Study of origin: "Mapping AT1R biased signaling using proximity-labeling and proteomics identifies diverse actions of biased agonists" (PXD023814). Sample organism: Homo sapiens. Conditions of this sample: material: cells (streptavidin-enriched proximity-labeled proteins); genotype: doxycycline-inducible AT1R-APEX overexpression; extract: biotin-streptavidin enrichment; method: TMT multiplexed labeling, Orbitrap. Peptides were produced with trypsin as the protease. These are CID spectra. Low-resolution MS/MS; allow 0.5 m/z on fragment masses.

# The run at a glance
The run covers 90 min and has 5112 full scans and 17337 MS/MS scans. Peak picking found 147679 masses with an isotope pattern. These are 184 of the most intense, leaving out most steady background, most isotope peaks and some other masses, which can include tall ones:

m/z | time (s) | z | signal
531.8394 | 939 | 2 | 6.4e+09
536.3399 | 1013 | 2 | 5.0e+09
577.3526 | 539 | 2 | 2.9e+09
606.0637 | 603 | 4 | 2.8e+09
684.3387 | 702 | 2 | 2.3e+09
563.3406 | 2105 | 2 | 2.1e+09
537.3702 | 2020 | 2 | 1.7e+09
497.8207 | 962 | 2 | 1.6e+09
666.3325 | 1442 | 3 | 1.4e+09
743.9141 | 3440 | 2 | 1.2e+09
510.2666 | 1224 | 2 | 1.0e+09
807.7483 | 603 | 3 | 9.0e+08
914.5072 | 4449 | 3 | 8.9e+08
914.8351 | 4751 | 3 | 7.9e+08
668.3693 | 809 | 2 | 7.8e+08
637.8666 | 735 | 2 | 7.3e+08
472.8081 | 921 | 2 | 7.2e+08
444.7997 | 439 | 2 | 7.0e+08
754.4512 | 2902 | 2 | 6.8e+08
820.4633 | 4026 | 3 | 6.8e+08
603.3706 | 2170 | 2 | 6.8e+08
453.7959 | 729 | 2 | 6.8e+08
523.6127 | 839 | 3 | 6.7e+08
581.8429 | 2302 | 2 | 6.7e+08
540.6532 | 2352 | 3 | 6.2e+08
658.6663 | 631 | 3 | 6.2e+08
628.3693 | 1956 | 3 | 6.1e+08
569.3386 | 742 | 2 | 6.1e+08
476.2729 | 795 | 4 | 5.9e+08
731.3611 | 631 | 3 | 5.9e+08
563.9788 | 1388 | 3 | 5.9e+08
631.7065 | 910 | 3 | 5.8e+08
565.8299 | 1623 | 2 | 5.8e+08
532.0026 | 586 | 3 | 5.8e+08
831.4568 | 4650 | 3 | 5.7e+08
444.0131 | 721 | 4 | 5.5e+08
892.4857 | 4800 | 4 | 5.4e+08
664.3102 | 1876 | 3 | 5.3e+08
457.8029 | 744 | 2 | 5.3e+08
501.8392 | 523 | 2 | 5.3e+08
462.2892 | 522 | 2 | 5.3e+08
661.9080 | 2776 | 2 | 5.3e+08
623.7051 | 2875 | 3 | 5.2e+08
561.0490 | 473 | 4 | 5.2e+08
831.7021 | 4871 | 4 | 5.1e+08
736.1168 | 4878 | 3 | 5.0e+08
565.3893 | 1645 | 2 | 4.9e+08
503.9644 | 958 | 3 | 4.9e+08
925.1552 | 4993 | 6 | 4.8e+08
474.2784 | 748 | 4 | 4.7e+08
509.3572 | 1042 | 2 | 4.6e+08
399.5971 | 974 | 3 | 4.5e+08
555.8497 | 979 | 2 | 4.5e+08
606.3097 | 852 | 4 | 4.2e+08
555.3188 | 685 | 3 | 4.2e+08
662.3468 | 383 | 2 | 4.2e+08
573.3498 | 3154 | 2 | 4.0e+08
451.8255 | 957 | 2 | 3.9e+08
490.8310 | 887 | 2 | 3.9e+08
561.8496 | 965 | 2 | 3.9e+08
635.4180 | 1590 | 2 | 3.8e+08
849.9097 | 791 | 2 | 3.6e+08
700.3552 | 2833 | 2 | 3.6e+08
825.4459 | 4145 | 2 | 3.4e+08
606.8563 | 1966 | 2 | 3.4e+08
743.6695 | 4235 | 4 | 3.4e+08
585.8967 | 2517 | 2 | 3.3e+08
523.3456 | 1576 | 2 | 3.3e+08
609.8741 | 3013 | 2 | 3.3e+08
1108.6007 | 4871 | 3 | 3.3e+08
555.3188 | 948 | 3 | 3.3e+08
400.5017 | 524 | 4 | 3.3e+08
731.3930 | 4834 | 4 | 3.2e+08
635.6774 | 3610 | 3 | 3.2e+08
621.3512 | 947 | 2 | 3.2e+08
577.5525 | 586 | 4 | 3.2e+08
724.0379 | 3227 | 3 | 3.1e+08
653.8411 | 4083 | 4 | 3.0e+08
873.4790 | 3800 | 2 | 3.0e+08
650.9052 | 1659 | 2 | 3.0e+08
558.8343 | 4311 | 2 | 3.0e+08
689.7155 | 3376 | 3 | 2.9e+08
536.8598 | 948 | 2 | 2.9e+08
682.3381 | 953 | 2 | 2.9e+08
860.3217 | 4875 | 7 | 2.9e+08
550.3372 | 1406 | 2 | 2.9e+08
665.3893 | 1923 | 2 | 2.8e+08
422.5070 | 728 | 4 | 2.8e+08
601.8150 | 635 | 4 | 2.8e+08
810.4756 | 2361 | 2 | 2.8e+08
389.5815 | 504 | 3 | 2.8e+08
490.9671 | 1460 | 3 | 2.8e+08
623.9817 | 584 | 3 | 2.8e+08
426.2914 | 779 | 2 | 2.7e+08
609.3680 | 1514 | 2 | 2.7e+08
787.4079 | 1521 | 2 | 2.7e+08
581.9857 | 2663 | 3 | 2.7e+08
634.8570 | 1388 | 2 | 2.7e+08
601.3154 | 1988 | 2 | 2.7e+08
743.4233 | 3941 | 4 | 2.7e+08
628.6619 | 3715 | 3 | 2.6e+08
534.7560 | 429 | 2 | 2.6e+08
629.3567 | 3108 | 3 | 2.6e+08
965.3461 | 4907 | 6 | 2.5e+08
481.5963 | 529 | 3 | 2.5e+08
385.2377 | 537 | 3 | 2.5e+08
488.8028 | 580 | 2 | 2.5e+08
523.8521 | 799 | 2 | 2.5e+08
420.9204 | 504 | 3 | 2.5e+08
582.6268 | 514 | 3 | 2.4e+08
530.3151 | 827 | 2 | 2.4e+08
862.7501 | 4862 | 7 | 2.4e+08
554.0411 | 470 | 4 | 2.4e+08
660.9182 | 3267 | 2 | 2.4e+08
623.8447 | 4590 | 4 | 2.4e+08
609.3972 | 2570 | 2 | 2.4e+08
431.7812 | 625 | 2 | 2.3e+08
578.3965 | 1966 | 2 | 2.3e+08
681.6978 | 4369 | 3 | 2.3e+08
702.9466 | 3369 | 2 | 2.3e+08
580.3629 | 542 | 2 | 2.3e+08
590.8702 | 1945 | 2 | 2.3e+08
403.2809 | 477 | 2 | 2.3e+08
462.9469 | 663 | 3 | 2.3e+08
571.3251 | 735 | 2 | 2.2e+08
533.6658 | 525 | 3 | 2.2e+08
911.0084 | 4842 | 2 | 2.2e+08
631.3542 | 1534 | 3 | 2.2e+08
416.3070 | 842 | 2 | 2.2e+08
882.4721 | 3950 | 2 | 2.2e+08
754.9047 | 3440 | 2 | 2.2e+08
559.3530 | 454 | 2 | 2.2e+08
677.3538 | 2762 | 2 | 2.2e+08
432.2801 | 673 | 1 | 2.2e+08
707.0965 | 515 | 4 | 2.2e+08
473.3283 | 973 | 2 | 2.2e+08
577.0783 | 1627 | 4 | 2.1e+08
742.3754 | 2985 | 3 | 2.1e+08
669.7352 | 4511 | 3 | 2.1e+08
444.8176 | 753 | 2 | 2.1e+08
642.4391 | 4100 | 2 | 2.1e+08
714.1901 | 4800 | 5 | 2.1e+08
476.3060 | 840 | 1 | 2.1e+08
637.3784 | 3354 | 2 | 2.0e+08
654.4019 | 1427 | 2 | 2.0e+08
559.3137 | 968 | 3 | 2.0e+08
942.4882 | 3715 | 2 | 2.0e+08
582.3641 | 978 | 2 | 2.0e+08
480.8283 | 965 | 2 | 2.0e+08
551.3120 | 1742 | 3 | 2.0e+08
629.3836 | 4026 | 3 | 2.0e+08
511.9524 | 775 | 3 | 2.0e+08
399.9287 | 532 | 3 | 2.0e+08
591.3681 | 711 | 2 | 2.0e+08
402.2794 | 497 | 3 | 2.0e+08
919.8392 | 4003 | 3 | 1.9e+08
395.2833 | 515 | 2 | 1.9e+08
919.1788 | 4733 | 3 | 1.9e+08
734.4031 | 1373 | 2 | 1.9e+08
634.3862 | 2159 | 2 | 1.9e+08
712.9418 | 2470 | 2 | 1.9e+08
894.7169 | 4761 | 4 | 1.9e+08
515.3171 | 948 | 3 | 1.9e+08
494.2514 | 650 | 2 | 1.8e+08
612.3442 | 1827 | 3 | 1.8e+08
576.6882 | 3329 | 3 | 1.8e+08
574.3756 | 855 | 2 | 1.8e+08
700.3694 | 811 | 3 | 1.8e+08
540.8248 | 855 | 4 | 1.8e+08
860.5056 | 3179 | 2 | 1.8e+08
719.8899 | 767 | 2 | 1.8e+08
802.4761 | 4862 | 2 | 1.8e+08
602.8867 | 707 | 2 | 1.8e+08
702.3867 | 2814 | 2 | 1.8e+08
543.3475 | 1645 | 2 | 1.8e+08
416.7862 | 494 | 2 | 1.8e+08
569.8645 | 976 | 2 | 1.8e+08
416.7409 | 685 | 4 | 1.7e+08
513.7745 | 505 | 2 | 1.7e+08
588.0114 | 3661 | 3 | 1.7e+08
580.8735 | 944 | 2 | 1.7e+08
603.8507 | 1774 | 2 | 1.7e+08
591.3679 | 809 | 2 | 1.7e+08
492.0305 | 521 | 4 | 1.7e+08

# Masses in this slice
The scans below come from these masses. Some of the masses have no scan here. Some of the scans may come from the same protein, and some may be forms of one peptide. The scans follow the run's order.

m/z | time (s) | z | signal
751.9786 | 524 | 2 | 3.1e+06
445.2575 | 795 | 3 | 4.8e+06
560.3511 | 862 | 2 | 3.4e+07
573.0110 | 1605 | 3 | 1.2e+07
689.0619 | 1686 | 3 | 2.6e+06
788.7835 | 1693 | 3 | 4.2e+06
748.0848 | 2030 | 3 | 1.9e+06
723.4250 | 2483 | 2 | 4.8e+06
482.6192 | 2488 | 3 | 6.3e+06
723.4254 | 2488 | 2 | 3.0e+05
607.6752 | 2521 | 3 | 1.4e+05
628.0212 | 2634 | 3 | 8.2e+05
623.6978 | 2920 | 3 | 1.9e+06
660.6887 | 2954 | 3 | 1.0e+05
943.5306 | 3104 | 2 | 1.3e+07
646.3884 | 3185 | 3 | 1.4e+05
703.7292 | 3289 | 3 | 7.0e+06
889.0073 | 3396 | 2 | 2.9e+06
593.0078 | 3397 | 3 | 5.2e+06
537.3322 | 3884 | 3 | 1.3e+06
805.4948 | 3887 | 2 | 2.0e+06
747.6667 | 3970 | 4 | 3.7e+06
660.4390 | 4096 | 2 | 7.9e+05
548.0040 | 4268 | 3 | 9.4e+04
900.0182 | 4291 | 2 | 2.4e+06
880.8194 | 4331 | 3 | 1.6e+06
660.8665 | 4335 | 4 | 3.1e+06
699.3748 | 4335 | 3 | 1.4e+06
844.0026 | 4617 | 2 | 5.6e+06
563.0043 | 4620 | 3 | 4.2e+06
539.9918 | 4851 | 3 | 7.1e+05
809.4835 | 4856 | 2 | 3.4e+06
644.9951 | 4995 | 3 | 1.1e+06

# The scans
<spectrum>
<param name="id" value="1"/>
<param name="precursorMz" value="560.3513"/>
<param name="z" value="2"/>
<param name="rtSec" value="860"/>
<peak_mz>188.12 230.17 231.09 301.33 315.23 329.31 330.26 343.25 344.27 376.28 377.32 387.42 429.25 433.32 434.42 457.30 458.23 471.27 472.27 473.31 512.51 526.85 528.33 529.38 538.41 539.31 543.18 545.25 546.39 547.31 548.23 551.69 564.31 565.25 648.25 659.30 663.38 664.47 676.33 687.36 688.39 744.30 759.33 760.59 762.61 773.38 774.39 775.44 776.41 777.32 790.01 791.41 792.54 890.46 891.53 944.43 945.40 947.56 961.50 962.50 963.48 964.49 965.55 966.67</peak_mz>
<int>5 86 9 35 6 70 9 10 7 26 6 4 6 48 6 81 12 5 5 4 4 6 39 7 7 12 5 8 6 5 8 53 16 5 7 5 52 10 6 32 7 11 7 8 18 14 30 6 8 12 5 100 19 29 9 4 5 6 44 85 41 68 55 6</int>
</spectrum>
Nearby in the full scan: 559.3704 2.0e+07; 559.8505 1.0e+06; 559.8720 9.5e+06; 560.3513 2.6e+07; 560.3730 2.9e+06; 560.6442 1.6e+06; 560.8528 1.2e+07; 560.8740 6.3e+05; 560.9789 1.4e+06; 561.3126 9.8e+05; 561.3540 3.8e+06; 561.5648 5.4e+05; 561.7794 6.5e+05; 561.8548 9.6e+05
Possible sequences: unassigned

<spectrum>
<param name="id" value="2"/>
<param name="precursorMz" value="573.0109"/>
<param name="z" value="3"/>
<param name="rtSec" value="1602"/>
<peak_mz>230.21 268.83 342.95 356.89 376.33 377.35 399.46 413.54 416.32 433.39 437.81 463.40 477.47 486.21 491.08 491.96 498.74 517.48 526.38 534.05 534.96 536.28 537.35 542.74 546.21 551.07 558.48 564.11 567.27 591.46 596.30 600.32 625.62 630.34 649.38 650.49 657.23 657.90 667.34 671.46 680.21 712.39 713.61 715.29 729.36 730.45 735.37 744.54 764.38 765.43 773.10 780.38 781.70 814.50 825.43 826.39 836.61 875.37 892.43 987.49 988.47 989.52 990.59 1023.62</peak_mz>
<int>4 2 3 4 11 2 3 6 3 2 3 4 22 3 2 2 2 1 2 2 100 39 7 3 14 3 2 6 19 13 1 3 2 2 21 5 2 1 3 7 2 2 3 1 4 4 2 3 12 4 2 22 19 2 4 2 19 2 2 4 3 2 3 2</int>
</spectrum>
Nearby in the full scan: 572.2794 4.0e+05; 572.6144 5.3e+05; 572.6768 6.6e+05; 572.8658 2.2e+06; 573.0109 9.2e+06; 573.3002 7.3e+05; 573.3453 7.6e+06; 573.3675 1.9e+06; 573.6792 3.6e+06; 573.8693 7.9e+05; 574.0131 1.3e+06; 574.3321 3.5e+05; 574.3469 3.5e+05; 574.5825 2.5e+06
Possible sequences:
#1 (tmt)-GR(me2)GALLQDIC(cam)K(tmt) (80%)
#2 anything else (20%)
Peaks accounted for: 356.89 b5(2+), 376.33 y1, 377.35 y1 isotope, 477.47 b7(2+), 534.96 b8(2+), 536.28 y2, 537.35 y2 isotope, 567.27 prec-H2O(3+), 591.46 b9(2+), 649.38 y3, 650.49 y3 isotope, 671.46 b10(2+), 764.38 y4, 765.43 y4 isotope, 892.43 y5, 987.49 y6-H2O

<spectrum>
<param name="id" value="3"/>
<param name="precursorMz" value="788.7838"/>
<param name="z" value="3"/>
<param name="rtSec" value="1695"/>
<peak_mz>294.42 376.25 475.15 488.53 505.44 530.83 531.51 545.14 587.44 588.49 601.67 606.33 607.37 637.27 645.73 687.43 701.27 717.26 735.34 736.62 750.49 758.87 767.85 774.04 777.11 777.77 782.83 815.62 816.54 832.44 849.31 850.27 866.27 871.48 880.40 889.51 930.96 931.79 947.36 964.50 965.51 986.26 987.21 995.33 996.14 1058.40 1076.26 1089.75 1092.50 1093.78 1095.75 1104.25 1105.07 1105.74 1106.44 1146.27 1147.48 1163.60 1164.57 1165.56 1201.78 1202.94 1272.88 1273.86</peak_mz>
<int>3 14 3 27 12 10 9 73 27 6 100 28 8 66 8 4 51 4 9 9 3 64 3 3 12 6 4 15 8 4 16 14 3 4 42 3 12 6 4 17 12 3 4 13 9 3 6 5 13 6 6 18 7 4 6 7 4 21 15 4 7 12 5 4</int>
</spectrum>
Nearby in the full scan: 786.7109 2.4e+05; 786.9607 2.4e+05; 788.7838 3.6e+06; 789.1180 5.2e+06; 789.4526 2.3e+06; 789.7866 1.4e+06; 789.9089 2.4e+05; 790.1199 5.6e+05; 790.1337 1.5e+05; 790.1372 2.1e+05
Possible sequences:
#1 (tmt)-K(tmt)PYQLIAQDNETEK(tmt) (99%)
Peaks accounted for: 376.25 y1, 488.53 b4(2+), 505.44 y2, 545.14 b5(2+), 587.44 b1, 588.49 b1 isotope, 601.67 b6(2+), 606.33 y3, 607.37 y3 isotope, 637.27 b7(2+), 701.27 b8(2+), 735.34 y4, 815.62 b10(2+), 849.31 y5, 880.40 b11(2+) or y13-H2O(2+), 889.51 y13(2+), 930.96 b12(2+), 964.50 y6, 965.51 y6 isotope, 995.33 b13(2+), 1092.50 y7, 1163.60 y8, 1164.57 y8 isotope, 1201.78 b6, 1272.88 b7, 1273.86 b7 isotope

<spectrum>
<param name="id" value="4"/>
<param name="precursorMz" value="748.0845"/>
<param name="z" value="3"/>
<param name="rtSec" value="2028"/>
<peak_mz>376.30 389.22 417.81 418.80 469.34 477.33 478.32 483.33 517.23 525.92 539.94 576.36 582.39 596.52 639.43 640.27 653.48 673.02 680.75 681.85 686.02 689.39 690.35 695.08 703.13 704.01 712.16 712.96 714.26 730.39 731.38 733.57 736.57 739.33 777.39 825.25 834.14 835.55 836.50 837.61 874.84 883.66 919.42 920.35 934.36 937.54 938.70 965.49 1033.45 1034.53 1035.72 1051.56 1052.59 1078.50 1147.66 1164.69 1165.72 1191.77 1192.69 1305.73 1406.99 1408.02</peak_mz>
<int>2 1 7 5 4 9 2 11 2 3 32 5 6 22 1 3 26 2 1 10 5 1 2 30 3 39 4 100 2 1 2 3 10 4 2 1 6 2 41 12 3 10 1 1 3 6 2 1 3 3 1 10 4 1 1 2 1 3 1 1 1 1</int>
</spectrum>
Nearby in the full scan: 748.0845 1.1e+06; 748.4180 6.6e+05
Possible sequences:
#1 (tmt)-QGPQHGMLINTPYVTK(tmt) (99%)
Peaks accounted for: 376.30 y1, 417.81 b6(2+), 469.34 y6(2+), 477.33 y2, 478.32 y2 isotope, 483.33 b7(2+), 539.94 b8(2+), 576.36 y3, 596.52 b9(2+), 640.27 b4, 653.48 b10(2+), 695.08 b11-H2O(2+), 704.01 b11(2+), 733.57 y11(2+), 739.33 y4, 777.39 b5, 834.14 b13(2+), 836.50 y5, 837.61 y5 isotope, 883.66 b14(2+), 937.54 y6, 938.70 y6 isotope, 965.49 b7, 1051.56 y7, 1052.59 y7 isotope, 1078.50 b8, 1164.69 y8, 1165.72 y8 isotope, 1191.77 b9, 1192.69 b9 isotope

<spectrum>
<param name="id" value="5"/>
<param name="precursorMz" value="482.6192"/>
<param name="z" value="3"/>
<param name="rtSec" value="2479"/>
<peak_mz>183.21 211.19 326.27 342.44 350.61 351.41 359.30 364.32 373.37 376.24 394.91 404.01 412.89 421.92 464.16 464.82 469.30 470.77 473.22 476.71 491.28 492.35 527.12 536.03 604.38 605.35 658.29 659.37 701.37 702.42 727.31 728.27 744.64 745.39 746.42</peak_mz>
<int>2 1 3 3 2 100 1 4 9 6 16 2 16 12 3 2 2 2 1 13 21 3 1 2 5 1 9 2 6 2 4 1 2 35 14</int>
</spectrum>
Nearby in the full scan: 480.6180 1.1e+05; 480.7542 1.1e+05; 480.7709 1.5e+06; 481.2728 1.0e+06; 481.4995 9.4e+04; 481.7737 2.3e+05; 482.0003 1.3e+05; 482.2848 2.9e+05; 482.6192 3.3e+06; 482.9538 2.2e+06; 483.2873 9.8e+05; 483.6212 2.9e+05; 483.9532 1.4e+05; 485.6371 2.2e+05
Possible sequences:
#1 (tmt)-MPSLSPIDK(tmt) (99%)
Peaks accounted for: 351.41 y4(2+), 364.32 b5-H2O(2+), 373.37 b5(2+), 376.24 y1, 394.91 y5(2+), 412.89 b6-H2O(2+), 421.92 b6(2+), 476.71 prec-H2O(3+), 491.28 y2, 492.35 y2 isotope, 536.03 b8(2+), 604.38 y3, 605.35 y3 isotope, 658.29 b4, 659.37 b4 isotope, 701.37 y4, 702.42 y4 isotope, 727.31 b5-H2O, 728.27 b5-H2O isotope, 745.39 b5, 746.42 b5 isotope

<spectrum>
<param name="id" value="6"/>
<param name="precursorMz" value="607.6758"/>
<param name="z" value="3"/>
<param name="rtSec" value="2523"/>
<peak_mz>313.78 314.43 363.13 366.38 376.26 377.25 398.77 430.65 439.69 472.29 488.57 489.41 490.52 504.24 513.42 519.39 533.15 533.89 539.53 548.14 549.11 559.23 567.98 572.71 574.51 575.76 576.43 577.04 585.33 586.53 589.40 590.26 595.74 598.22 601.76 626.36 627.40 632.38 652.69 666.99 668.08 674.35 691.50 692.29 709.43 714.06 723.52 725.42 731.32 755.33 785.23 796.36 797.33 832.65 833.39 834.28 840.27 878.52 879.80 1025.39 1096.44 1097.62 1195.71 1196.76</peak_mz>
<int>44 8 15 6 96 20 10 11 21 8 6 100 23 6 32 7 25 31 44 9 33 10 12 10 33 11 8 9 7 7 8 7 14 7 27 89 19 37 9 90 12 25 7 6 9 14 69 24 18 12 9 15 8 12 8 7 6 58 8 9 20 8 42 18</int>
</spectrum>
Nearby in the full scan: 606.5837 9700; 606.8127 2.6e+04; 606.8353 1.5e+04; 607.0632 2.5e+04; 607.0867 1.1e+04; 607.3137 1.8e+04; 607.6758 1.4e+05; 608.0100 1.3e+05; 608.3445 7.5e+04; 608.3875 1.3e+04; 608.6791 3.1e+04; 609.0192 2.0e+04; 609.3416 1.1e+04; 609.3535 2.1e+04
Possible sequences:
#1 (tmt)-SQNDGFFAVHLK(tmt) (99%)
Peaks accounted for: 313.78 y3(2+), 376.26 y1, 377.25 y1 isotope, 398.77 y5(2+), 439.69 b6(2+), 489.41 y2, 490.52 y2 isotope, 504.24 b7-H2O(2+), 513.42 b7(2+), 549.11 b8(2+), 559.23 b3, 574.51 y8(2+), 589.40 b9-H2O(2+), 598.22 b9(2+), 601.76 prec-H2O(3+), 626.36 y3, 627.40 y3 isotope, 666.99 b10(2+), 674.35 b4, 723.52 b11(2+), 725.42 y4, 731.32 b5, 796.36 y5, 797.33 y5 isotope, 878.52 b6, 1025.39 b7, 1096.44 b8, 1097.62 b8 isotope, 1195.71 b9, 1196.76 b9 isotope

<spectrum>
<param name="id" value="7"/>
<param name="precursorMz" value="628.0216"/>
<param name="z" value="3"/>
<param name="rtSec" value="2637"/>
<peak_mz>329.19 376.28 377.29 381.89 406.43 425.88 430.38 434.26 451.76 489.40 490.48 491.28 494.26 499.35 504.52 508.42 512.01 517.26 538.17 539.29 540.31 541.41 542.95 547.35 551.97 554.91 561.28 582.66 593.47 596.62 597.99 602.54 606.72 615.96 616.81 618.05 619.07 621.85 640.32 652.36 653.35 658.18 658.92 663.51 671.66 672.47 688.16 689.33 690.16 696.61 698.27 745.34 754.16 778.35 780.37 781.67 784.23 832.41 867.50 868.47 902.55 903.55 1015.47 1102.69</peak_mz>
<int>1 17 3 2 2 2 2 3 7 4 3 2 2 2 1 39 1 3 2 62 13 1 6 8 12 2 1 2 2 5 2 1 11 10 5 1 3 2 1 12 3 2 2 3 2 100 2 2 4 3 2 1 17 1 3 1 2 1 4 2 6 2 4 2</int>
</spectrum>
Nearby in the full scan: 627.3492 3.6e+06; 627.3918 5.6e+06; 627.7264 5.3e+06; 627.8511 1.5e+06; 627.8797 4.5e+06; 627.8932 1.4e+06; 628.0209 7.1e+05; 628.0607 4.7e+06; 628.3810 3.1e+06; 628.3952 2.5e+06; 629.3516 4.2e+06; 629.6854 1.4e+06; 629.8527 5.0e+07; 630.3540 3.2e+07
Possible sequences:
#1 (tmt)-SISPC(cam)QISQIYK(tmt) (99%)
Peaks accounted for: 376.28 y1, 377.29 y1 isotope, 430.38 b2, 434.26 y5(2+), 451.76 b6(2+), 508.42 b7(2+), 517.26 b3, 539.29 y2, 540.31 y2 isotope, 551.97 b8(2+), 606.72 b9-H2O(2+), 615.96 b9(2+), 652.36 y3, 653.35 y3 isotope, 672.47 b10(2+), 754.16 b11(2+), 780.37 y4, 867.50 y5, 868.47 y5 isotope, 902.55 b6, 903.55 b6 isotope, 1015.47 b7

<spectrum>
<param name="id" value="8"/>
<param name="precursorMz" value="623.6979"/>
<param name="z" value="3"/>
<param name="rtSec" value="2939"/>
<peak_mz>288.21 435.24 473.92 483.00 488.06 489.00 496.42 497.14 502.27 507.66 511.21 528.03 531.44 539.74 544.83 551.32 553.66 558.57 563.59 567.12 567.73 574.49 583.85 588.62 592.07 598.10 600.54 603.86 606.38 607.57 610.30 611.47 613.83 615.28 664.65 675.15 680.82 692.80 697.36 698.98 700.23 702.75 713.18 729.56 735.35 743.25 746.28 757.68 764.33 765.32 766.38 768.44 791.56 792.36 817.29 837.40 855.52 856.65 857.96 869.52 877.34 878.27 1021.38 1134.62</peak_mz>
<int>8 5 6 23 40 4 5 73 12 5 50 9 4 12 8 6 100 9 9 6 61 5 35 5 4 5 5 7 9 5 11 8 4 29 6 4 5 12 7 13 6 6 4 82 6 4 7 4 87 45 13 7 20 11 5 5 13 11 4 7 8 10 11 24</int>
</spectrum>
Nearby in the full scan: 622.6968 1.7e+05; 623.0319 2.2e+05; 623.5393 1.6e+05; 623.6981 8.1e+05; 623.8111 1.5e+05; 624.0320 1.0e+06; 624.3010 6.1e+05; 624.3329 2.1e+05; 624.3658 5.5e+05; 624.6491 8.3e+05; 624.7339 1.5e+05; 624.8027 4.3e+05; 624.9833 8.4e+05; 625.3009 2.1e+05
Possible sequences:
#1 (tmt)-QILIASHLPSYELR (95%)
Peaks accounted for: 288.21 y2, 488.06 b7-H2O(2+), 497.14 b7(2+), 551.32 y9(2+), 553.66 b8(2+), 697.36 b4, 746.28 y6-H2O, 764.33 y6, 765.32 y6 isotope, 768.44 b5, 791.56 b12(2+), 855.52 b6, 877.34 y7

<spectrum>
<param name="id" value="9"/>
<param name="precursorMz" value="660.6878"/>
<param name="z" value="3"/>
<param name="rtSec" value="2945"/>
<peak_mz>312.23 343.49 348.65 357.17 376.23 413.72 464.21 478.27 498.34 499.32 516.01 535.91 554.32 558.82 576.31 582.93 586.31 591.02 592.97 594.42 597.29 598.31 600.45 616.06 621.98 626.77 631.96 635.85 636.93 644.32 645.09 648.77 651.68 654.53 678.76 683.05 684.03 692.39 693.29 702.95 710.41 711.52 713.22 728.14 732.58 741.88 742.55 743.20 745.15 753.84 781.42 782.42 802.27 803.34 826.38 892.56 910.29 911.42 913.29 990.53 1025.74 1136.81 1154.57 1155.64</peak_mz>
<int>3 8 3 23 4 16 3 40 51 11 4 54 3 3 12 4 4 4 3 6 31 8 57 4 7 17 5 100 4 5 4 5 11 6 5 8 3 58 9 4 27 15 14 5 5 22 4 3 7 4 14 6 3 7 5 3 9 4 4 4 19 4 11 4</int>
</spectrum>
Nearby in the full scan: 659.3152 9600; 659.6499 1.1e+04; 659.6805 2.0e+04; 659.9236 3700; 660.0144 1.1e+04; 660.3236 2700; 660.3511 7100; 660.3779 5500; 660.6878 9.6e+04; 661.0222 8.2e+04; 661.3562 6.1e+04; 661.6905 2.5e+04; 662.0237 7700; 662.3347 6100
Possible sequences:
#1 (tmt)-C(cam)ADHLEDEALVPILR (99%)
Peaks accounted for: 357.17 b4(2+), 413.72 b5(2+), 478.27 b6(2+), 498.34 y4, 499.32 y4 isotope, 535.91 b7(2+), 576.31 b3, 597.29 y5, 598.31 y5 isotope, 600.45 b8(2+), 626.77 b9-H2O(2+), 635.85 b9(2+), 692.39 b10(2+) or y6-H2O, 702.95 y12(2+), 710.41 y6, 711.52 y6 isotope, 713.22 b4, 741.88 b11(2+), 781.42 y7, 782.42 y7 isotope, 826.38 b5, 1154.57 y10, 1155.64 y10 isotope

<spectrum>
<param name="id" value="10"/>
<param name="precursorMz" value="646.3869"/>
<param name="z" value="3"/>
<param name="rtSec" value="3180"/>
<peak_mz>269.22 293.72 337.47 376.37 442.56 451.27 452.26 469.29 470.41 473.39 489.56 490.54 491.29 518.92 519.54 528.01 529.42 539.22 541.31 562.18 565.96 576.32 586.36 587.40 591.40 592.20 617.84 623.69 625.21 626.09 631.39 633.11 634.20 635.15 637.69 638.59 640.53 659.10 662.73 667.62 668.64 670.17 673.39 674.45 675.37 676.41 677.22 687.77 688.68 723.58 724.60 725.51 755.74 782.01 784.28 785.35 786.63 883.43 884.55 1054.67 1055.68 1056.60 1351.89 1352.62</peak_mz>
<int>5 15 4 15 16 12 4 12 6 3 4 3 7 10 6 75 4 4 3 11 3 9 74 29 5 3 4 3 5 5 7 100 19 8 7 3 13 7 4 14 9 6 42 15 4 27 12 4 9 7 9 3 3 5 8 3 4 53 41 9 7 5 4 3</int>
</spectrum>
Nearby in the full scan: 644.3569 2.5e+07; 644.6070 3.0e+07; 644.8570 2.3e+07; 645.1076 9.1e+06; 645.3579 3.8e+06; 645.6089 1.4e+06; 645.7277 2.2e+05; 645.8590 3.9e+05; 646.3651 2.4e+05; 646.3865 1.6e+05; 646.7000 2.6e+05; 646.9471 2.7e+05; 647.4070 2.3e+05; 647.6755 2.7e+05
Possible sequences:
#1 (tmt)-TPLENVPGNLSPIK(tmt) (99%)
Peaks accounted for: 293.72 y3(2+), 376.37 y1, 451.27 y6(2+), 518.92 y8-H2O(2+), 528.01 y8(2+), 541.31 b3, 576.32 b9(2+), 586.36 y3, 587.40 y3 isotope, 633.11 b10(2+), 640.53 prec-H2O(3+), 667.62 b11-H2O(2+), 673.39 y4, 674.45 y4 isotope, 676.41 b11(2+), 784.28 b5, 785.35 b5 isotope, 786.63 y5, 883.43 b6, 1054.67 y8, 1055.68 y8 isotope

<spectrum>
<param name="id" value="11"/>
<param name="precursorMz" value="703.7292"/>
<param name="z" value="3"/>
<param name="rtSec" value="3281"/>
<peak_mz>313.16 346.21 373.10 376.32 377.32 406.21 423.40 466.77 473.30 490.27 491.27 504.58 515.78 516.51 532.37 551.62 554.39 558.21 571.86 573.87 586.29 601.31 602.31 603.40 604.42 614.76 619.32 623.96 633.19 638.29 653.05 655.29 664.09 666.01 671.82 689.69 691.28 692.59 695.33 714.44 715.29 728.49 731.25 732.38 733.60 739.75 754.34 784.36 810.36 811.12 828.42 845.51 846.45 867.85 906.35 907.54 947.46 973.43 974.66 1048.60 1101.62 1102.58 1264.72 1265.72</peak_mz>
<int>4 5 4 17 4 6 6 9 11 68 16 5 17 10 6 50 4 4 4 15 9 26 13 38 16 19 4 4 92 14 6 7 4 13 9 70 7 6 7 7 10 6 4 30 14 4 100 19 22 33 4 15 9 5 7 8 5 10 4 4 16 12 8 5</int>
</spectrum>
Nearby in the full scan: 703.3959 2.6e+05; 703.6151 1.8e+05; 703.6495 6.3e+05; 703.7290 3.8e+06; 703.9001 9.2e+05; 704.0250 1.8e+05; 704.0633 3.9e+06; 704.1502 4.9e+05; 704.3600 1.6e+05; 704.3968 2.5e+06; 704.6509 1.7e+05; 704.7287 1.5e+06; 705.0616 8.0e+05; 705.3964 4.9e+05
Possible sequences:
#1 (tmt)-SVGQPFQGAYLEINK(tmt) (99%)
Peaks accounted for: 376.32 y1, 377.32 y1 isotope, 473.30 b3, 490.27 y2, 491.27 y2 isotope, 515.78 b8(2+), 551.62 b9(2+), 586.29 y3-NH3, 601.31 b4, 602.31 b4 isotope, 603.40 y3, 604.42 y3 isotope, 633.19 y9(2+) or b10(2+), 689.69 b11(2+), 714.44 y4-H2O, 732.38 y4, 754.34 b12(2+), 845.51 y5 or b6, 973.43 b7, 1101.62 b9, 1102.58 b9 isotope, 1264.72 y9 or b10

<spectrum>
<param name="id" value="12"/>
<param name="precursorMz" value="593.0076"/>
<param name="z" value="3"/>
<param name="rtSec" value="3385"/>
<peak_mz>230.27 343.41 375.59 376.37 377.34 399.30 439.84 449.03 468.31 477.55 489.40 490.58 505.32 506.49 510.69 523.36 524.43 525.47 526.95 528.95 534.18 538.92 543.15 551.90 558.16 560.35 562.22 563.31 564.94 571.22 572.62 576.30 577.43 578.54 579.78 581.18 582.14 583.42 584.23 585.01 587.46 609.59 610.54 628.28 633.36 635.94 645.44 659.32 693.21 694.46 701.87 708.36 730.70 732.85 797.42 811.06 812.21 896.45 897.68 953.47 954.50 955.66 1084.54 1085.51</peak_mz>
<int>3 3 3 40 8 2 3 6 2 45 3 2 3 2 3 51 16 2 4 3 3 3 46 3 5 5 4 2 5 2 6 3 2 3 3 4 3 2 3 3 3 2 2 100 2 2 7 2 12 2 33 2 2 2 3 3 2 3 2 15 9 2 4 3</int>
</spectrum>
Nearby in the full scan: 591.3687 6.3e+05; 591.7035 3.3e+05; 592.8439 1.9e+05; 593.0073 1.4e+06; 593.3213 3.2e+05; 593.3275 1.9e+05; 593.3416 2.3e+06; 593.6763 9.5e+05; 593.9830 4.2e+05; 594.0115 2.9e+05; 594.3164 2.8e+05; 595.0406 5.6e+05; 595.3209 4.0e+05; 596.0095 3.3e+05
Possible sequences:
#1 (tmt)-LPGGNEVGMVAFK(tmt) (99%)
Peaks accounted for: 376.37 y1, 377.34 y1 isotope, 477.55 b8(2+), 505.32 y2-H2O, 523.36 y2, 524.43 y2 isotope, 543.15 b9(2+), 628.28 b11(2+), 701.87 b12(2+), 797.42 b6, 896.45 b7, 953.47 b8, 954.50 b8 isotope, 1084.54 b9, 1085.51 b9 isotope

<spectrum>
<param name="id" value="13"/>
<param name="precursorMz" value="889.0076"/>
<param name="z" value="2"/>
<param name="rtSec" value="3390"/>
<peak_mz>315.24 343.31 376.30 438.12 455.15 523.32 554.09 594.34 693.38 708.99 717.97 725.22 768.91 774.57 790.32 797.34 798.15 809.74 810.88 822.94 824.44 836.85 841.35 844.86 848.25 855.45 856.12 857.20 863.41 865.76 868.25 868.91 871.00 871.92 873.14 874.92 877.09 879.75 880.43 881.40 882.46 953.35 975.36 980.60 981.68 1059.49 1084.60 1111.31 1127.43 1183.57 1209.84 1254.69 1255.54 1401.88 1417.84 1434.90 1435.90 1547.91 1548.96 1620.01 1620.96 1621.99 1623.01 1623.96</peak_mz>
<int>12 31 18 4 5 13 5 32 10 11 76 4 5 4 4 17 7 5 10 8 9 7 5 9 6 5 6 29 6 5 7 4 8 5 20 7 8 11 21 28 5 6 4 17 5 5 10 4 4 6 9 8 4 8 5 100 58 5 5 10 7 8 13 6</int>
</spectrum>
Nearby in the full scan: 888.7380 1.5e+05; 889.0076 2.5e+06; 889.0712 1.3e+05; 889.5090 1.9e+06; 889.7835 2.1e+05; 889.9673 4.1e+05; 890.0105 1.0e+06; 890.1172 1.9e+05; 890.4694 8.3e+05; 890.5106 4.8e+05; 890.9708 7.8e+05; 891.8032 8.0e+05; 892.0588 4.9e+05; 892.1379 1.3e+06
The same neutral mass as scan 12, at another charge and at about the same time. The peaks in common include that scan's b6, b9, y1 and y2.
Possible sequences:
#1 (tmt)-LPGGNEVGMVAFK(tmt) (99%)
Peaks accounted for: 315.24 a1, 343.31 b1, 376.30 y1, 523.32 y2, 594.34 y3, 693.38 y4, 708.99 y12-H2O(2+), 717.97 y12(2+), 797.34 b6, 798.15 b6 isotope, 824.44 y5, 863.41 y6-H2O, 879.75 prec-H2O(2+), 881.40 y6, 882.46 y6 isotope, 980.60 y7, 981.68 y7 isotope, 1084.60 b9, 1183.57 b10, 1254.69 b11, 1255.54 b11 isotope, 1401.88 b12, 1417.84 y12-NH3, 1434.90 y12, 1435.90 y12 isotope

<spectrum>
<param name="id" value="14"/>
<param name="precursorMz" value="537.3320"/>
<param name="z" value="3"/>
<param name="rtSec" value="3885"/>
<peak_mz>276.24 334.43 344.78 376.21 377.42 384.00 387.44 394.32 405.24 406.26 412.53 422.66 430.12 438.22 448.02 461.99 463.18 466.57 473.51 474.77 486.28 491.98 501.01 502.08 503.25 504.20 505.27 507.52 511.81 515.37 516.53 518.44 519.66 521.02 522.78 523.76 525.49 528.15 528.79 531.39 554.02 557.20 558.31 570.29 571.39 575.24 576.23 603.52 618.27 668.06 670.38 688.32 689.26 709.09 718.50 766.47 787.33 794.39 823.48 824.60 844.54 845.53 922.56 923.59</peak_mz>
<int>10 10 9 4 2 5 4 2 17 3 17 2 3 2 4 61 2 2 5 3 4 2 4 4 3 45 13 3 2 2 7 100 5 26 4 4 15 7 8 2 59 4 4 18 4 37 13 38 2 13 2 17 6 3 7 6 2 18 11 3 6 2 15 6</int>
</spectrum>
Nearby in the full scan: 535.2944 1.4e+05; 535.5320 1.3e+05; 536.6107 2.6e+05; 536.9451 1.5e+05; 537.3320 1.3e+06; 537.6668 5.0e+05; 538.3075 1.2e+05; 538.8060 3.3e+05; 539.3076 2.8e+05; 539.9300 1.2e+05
Possible sequences:
#1 (tmt)-LGGIPVGVIAVETR (99%)
Peaks accounted for: 276.24 y2, 344.78 y6(2+), 394.32 y7(2+), 405.24 y3, 406.26 y3 isotope, 412.53 b7(2+), 461.99 b8(2+), 486.28 y4-H2O, 504.20 y4, 505.27 y4 isotope, 518.44 b9(2+), 521.02 y10(2+), 554.02 b10(2+), 570.29 b4, 571.39 b4 isotope, 575.24 y5, 576.23 y5 isotope, 603.52 b11(2+), 668.06 b12(2+), 688.32 y6, 689.26 y6 isotope, 718.50 b13(2+), 766.47 b6, 787.33 y7, 823.48 b7, 824.60 b7 isotope, 844.54 y8, 845.53 y8 isotope, 922.56 b8, 923.59 b8 isotope

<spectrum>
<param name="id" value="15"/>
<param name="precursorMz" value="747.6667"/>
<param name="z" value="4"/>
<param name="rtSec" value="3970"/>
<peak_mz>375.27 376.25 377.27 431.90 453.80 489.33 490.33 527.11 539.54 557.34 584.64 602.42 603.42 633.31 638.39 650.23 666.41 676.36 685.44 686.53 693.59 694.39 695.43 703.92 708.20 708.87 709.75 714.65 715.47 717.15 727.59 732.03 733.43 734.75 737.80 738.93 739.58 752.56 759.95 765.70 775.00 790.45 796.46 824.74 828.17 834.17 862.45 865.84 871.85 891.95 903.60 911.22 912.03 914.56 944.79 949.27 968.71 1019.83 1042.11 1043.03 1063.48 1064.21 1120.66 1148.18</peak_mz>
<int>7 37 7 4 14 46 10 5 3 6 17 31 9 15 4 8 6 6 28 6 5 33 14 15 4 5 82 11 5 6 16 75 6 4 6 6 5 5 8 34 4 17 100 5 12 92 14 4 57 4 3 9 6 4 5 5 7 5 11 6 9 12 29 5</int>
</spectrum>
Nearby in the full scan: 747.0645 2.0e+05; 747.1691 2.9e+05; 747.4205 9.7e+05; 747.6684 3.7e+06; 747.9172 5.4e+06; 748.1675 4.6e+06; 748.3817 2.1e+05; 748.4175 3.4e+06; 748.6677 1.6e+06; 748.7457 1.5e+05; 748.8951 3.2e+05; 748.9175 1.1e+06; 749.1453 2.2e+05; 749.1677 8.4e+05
Possible sequences: no confident match

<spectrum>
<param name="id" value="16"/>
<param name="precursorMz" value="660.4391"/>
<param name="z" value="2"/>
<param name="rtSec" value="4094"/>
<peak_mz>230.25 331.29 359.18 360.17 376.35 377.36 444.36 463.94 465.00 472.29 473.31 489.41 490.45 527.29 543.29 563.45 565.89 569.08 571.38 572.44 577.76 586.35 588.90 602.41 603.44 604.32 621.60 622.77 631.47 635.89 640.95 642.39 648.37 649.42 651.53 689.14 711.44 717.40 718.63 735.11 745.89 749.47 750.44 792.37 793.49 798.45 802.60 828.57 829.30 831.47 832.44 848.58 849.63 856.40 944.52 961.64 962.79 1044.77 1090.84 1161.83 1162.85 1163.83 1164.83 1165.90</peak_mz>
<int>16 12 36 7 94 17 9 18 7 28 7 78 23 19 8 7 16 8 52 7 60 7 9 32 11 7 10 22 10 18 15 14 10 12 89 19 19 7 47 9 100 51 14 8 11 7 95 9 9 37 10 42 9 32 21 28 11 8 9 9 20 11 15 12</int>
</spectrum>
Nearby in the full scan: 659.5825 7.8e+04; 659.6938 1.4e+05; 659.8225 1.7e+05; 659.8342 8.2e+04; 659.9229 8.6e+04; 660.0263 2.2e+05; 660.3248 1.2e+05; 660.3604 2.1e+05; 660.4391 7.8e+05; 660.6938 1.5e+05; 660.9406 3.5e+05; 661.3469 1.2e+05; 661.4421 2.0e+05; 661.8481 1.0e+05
Possible sequences:
#1 (tmt)-EIVFLIK(tmt) (99%)
Peaks accounted for: 331.29 a1, 359.18 b1, 360.17 b1 isotope, 376.35 y1, 377.36 y1 isotope, 444.36 a2, 472.29 b2, 473.31 b2 isotope, 489.41 y2, 490.45 y2 isotope, 543.29 a3, 571.38 b3, 572.44 b3 isotope, 602.41 y3, 603.44 y3 isotope, 651.53 prec-H2O(2+), 749.47 y4, 750.44 y4 isotope, 831.47 b5, 832.44 b5 isotope, 848.58 y5, 849.63 y5 isotope, 944.52 b6, 961.64 y6, 962.79 y6 isotope

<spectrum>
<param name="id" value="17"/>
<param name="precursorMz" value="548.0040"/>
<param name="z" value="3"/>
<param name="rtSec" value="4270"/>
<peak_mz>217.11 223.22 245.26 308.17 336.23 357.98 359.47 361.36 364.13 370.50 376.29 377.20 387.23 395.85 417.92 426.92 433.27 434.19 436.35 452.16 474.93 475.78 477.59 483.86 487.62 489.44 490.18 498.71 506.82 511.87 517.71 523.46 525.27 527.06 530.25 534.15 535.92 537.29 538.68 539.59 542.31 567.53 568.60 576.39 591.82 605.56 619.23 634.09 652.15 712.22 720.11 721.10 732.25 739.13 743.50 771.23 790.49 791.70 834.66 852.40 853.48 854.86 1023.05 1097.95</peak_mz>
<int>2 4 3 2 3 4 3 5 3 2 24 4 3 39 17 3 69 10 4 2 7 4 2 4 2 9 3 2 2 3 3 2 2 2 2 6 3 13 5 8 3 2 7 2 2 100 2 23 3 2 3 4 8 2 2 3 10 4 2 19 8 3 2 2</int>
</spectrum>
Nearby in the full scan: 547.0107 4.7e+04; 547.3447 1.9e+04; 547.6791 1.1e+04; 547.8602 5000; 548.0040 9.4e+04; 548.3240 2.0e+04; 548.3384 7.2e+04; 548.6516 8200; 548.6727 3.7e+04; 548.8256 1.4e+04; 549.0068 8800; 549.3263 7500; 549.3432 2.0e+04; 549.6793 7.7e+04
Possible sequences:
#1 (tmt)-EPPVSLPFLGK(tmt) (99%)
Peaks accounted for: 376.29 y1, 377.20 y1 isotope, 395.85 y5(2+), 417.92 b6-H2O(2+), 426.92 b6(2+), 433.27 y2, 434.19 y2 isotope, 605.56 b9(2+), 634.09 b10(2+), 790.49 y5, 852.40 b6, 853.48 b6 isotope

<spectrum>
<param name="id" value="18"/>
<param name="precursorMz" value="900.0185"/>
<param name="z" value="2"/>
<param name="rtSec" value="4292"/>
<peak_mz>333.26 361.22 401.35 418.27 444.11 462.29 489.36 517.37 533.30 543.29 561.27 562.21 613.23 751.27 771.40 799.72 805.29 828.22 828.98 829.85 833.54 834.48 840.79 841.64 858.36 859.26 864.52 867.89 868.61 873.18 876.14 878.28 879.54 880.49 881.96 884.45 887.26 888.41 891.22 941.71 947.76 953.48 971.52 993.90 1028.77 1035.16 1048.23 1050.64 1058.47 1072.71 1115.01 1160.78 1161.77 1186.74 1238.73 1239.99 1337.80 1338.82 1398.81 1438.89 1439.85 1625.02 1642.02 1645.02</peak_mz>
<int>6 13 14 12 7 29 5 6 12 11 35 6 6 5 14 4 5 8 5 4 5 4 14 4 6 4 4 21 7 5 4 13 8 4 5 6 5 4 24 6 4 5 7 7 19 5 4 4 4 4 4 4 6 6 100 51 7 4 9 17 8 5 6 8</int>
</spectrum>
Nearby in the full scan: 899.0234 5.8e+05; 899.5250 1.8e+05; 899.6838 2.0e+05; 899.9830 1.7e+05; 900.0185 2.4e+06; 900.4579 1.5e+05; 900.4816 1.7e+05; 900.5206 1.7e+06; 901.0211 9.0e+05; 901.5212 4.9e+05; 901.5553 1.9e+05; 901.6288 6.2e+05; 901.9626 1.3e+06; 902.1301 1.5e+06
Possible sequences:
#1 (tmt)-MTVPISITNPDLLR (99%)
Peaks accounted for: 333.26 a1, 361.22 b1, 401.35 y3, 462.29 b2, 533.30 a3, 543.29 b3-H2O, 561.27 b3, 562.21 b3 isotope, 771.40 b5, 891.22 prec-H2O(2+), 941.71 y8, 971.52 b7, 1028.77 y9, 1072.71 b8, 1186.74 b9, 1238.73 y11, 1337.80 y12, 1338.82 y12 isotope, 1398.81 b11, 1438.89 y13, 1439.85 y13 isotope, 1625.02 b13

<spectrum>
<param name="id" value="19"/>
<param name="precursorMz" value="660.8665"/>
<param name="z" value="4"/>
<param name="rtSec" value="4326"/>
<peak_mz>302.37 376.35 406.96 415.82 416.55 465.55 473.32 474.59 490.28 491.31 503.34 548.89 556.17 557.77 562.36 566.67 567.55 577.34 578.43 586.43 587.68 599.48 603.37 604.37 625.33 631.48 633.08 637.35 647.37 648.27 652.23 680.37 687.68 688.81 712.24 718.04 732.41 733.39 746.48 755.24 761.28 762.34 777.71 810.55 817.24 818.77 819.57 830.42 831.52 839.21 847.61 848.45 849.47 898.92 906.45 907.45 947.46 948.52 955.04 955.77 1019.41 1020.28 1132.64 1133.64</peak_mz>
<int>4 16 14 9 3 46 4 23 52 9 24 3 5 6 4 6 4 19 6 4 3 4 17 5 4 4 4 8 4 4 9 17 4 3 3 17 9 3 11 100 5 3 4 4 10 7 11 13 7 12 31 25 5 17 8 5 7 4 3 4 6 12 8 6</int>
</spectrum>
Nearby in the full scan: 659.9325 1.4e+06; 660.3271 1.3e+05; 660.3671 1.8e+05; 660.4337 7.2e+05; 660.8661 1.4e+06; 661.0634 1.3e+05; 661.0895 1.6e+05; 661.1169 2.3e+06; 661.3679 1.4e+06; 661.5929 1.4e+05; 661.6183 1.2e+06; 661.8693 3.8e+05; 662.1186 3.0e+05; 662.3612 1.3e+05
Relative to scan 11, the neutral mass is about 531.27 Da heavier. Recurring here: scan 11's y1, y2, y3 and y4. Shifted by that mass, divided by the ion's charge: that scan's b4 to 1132.64 (b9 here), b9(2+) to 817.24 (b14(2+) here), b11(2+) to 955.04 (b16(2+) here).
Possible sequences:
#1 (tmt)-ALYPSSVGQPFQGAYLEINK(tmt) (99%)
Peaks accounted for: 376.35 y1, 473.32 y2-NH3, 490.28 y2, 491.31 y2 isotope, 577.34 b3, 578.43 b3 isotope, 603.37 y3, 604.37 y3 isotope, 732.41 y4, 755.24 y11(2+), 817.24 b14(2+), 830.42 b6-H2O, 831.52 b6-H2O isotope, 847.61 y13(2+), 898.92 b15(2+), 947.46 b7, 948.52 b7 isotope, 955.04 b16(2+), 1132.64 b9, 1133.64 b9 isotope

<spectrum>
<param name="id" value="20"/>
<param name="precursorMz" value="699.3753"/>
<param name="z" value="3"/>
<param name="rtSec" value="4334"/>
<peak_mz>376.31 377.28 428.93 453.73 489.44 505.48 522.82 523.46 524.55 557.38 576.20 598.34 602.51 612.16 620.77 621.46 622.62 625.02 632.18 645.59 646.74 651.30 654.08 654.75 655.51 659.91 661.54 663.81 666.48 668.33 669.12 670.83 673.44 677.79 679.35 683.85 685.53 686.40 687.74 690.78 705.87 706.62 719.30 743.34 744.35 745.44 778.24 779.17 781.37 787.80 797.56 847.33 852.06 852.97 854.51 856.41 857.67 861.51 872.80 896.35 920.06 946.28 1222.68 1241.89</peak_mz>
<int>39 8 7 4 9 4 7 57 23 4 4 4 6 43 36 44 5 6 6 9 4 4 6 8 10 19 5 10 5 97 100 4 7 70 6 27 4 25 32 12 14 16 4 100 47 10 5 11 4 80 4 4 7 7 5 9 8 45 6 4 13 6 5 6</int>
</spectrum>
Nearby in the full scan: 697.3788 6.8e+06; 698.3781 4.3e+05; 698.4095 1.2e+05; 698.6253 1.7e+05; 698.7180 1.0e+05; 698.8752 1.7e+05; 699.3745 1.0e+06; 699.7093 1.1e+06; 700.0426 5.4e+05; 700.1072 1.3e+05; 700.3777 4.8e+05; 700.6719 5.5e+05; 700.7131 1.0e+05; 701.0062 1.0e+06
Possible sequences:
#1 (tmt)-YFQLDENTIGYFK(tmt) (99%)
Peaks accounted for: 376.31 y1, 377.28 y1 isotope, 428.93 y5(2+), 523.46 y2, 524.55 y2 isotope, 620.77 b8(2+), 651.30 b3-NH3, 668.33 b3, 677.79 b9(2+), 686.40 y3, 705.87 b10(2+) or y10-H2O(2+), 743.34 y4, 744.35 y4 isotope, 779.17 y11(2+), 781.37 b4, 787.80 b11(2+), 856.41 y5, 896.35 b5, 1222.68 b8-H2O

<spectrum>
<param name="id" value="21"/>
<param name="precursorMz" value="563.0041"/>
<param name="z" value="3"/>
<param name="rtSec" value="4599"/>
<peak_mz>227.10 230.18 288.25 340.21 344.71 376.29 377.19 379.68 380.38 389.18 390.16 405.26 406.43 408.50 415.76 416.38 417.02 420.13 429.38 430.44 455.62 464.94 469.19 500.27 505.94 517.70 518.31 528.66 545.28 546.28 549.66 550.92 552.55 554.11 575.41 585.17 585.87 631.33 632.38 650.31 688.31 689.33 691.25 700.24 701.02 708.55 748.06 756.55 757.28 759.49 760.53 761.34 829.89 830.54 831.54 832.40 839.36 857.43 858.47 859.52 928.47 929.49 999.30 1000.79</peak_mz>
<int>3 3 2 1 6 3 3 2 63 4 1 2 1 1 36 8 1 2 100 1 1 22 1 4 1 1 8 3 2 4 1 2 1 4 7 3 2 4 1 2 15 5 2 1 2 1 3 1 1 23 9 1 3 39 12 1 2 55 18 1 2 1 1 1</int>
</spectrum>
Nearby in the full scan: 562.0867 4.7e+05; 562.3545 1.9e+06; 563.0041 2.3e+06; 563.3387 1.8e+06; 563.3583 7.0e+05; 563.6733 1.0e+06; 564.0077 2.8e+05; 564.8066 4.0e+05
Possible sequences:
#1 (tmt)-VVFIAAPELETLR (99%)
Peaks accounted for: 380.38 b5(2+) or y6(2+), 389.18 y3, 390.16 y3 isotope, 415.76 b6(2+), 429.38 y7(2+), 464.94 y8(2+), 518.31 y4, 575.41 b3, 631.33 y5, 632.38 y5 isotope, 688.31 b4, 689.33 b4 isotope, 748.06 b12-H2O(2+), 759.49 b5, 760.53 b5 isotope, 830.54 b6, 831.54 b6 isotope, 857.43 y7, 858.47 y7 isotope, 928.47 y8, 929.49 y8 isotope

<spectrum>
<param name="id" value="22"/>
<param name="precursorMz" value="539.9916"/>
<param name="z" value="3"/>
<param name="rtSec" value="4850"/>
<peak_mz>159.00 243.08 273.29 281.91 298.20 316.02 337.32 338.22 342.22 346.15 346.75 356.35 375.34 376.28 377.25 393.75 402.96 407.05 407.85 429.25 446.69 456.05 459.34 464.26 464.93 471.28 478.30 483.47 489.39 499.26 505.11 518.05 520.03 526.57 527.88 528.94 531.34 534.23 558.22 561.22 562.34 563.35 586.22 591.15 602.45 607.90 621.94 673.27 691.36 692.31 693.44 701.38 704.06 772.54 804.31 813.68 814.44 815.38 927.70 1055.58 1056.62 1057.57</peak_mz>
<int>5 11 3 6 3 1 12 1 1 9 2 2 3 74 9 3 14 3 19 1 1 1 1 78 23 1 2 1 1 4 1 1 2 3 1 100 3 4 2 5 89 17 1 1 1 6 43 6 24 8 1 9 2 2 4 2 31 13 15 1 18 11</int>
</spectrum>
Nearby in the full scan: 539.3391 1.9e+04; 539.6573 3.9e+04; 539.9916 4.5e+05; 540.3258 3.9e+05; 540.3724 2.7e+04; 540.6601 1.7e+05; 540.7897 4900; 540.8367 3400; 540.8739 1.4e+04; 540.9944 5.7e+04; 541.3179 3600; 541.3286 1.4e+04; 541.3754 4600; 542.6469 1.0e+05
Possible sequences:
#1 (tmt)-GVISDILEWK(tmt) (99%)
Peaks accounted for: 159.00 W immonium, 281.91 y2(2+), 346.15 y3(2+), 376.28 y1, 377.25 y1 isotope, 402.96 y4(2+), 407.85 b6(2+), 464.26 b7(2+), 499.26 b3, 528.94 b8(2+), 534.23 prec-H2O(3+), 562.34 y2, 563.35 y2 isotope, 607.90 y8-H2O(2+), 621.94 b9(2+), 691.36 y3, 692.31 y3 isotope, 701.38 b5, 814.44 b6, 815.38 b6 isotope, 927.70 b7, 1056.62 b8, 1057.57 b8 isotope

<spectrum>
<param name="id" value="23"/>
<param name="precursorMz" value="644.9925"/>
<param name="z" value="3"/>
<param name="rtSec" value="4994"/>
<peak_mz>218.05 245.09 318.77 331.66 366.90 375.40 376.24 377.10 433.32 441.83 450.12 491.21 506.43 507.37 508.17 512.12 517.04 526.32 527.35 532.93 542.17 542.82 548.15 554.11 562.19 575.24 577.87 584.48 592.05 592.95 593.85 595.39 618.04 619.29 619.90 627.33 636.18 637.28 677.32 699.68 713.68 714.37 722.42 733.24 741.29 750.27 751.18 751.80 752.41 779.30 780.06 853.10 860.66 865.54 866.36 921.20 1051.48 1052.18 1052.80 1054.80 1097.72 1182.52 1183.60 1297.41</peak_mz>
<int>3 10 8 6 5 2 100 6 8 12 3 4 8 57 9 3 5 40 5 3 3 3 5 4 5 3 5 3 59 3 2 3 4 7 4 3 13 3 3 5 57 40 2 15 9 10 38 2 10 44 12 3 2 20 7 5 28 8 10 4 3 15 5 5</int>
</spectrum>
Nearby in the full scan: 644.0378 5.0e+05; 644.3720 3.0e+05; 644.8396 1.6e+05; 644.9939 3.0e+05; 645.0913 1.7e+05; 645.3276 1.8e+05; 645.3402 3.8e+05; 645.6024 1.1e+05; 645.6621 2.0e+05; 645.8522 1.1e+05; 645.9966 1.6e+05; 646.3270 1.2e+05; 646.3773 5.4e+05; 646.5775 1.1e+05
Possible sequences:
#1 (tmt)-LYIMDWMDEMK(tmt) (99%)
Peaks accounted for: 318.77 y3(2+), 376.24 y1, 377.10 y1 isotope, 441.83 y5(2+), 506.43 b2, 507.37 y2, 508.17 y2 isotope, 526.32 b6(2+), 592.05 b7(2+) or y7(2+), 636.18 y3, 637.28 y3 isotope, 713.68 b9(2+), 714.37 y9(2+), 733.24 y4-H2O, 750.27 b4, 751.18 y4, 779.30 b10(2+), 865.54 b5, 866.36 b5 isotope, 1051.48 b6, 1182.52 b7

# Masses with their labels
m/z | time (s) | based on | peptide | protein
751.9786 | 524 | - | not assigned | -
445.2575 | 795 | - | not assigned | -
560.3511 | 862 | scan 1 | not assigned | -
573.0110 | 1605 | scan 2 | (tmt)-GR(me2)GALLQDIC(cam)K(tmt) (uncertain) | WIPF2, if the peptide is right
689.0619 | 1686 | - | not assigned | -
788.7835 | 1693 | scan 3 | (tmt)-K(tmt)PYQLIAQDNETEK(tmt) | SLC1A3
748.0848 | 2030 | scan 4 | (tmt)-QGPQHGMLINTPYVTK(tmt) | ACACB
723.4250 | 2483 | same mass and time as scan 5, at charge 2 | (tmt)-MPSLSPIDK(tmt) | MYO1B
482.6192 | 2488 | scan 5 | (tmt)-MPSLSPIDK(tmt) | MYO1B
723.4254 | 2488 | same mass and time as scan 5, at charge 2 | (tmt)-MPSLSPIDK(tmt) | MYO1B
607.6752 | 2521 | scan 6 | (tmt)-SQNDGFFAVHLK(tmt) | MYO1B
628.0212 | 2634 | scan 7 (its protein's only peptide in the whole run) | (tmt)-SISPC(cam)QISQIYK(tmt) | TFCP2 (rests on one peptide)
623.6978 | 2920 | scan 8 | (tmt)-QILIASHLPSYELR | ACACB
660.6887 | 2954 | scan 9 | (tmt)-C(cam)ADHLEDEALVPILR | ACACB
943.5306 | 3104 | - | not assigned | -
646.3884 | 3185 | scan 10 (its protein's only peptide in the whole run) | (tmt)-TPLENVPGNLSPIK(tmt) | NBEA (rests on one peptide)
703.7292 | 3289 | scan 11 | (tmt)-SVGQPFQGAYLEINK(tmt) | MYO1B
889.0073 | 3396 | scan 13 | (tmt)-LPGGNEVGMVAFK(tmt) | ACACB
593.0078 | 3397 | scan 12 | (tmt)-LPGGNEVGMVAFK(tmt) | ACACB
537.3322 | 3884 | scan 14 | (tmt)-LGGIPVGVIAVETR | ACACB
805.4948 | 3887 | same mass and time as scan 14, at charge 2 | (tmt)-LGGIPVGVIAVETR | ACACB
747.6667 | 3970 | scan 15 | not assigned | -
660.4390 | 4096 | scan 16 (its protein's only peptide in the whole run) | (tmt)-EIVFLIK(tmt) | TC2N (rests on one peptide)
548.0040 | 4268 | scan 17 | (tmt)-EPPVSLPFLGK(tmt) | PIGO
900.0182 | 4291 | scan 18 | (tmt)-MTVPISITNPDLLR | ACACB
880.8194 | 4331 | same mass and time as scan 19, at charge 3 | (tmt)-ALYPSSVGQPFQGAYLEINK(tmt) | MYO1B
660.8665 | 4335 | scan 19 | (tmt)-ALYPSSVGQPFQGAYLEINK(tmt) | MYO1B
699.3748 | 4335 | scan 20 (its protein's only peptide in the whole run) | (tmt)-YFQLDENTIGYFK(tmt) | PLEKHA1 (rests on one peptide)
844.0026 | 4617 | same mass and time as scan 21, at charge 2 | (tmt)-VVFIAAPELETLR | PALS2
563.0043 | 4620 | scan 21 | (tmt)-VVFIAAPELETLR | PALS2
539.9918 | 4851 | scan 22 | (tmt)-GVISDILEWK(tmt) | ACACB
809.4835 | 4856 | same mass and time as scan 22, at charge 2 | (tmt)-GVISDILEWK(tmt) | ACACB
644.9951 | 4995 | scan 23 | (tmt)-LYIMDWMDEMK(tmt) | SPTBN1

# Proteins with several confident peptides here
- Scans 4, 8, 9, 12, 13, 14, 18 and 22: 7 peptides of Acetyl-CoA carboxylase 2 (ACACB, O00763). These scans cover residues 1226-1239, 1335-1348, 1429-1443, 1684-1699, 1762-1774, 2089-2102 and 2311-2320 of its 2458 residues.
- Scans 5, 6, 11 and 19: 4 peptides of Unconventional myosin-Ib (MYO1B, O43795). These scans cover residues 889-897, 953-972 and 1041-1052 of its 1136 residues.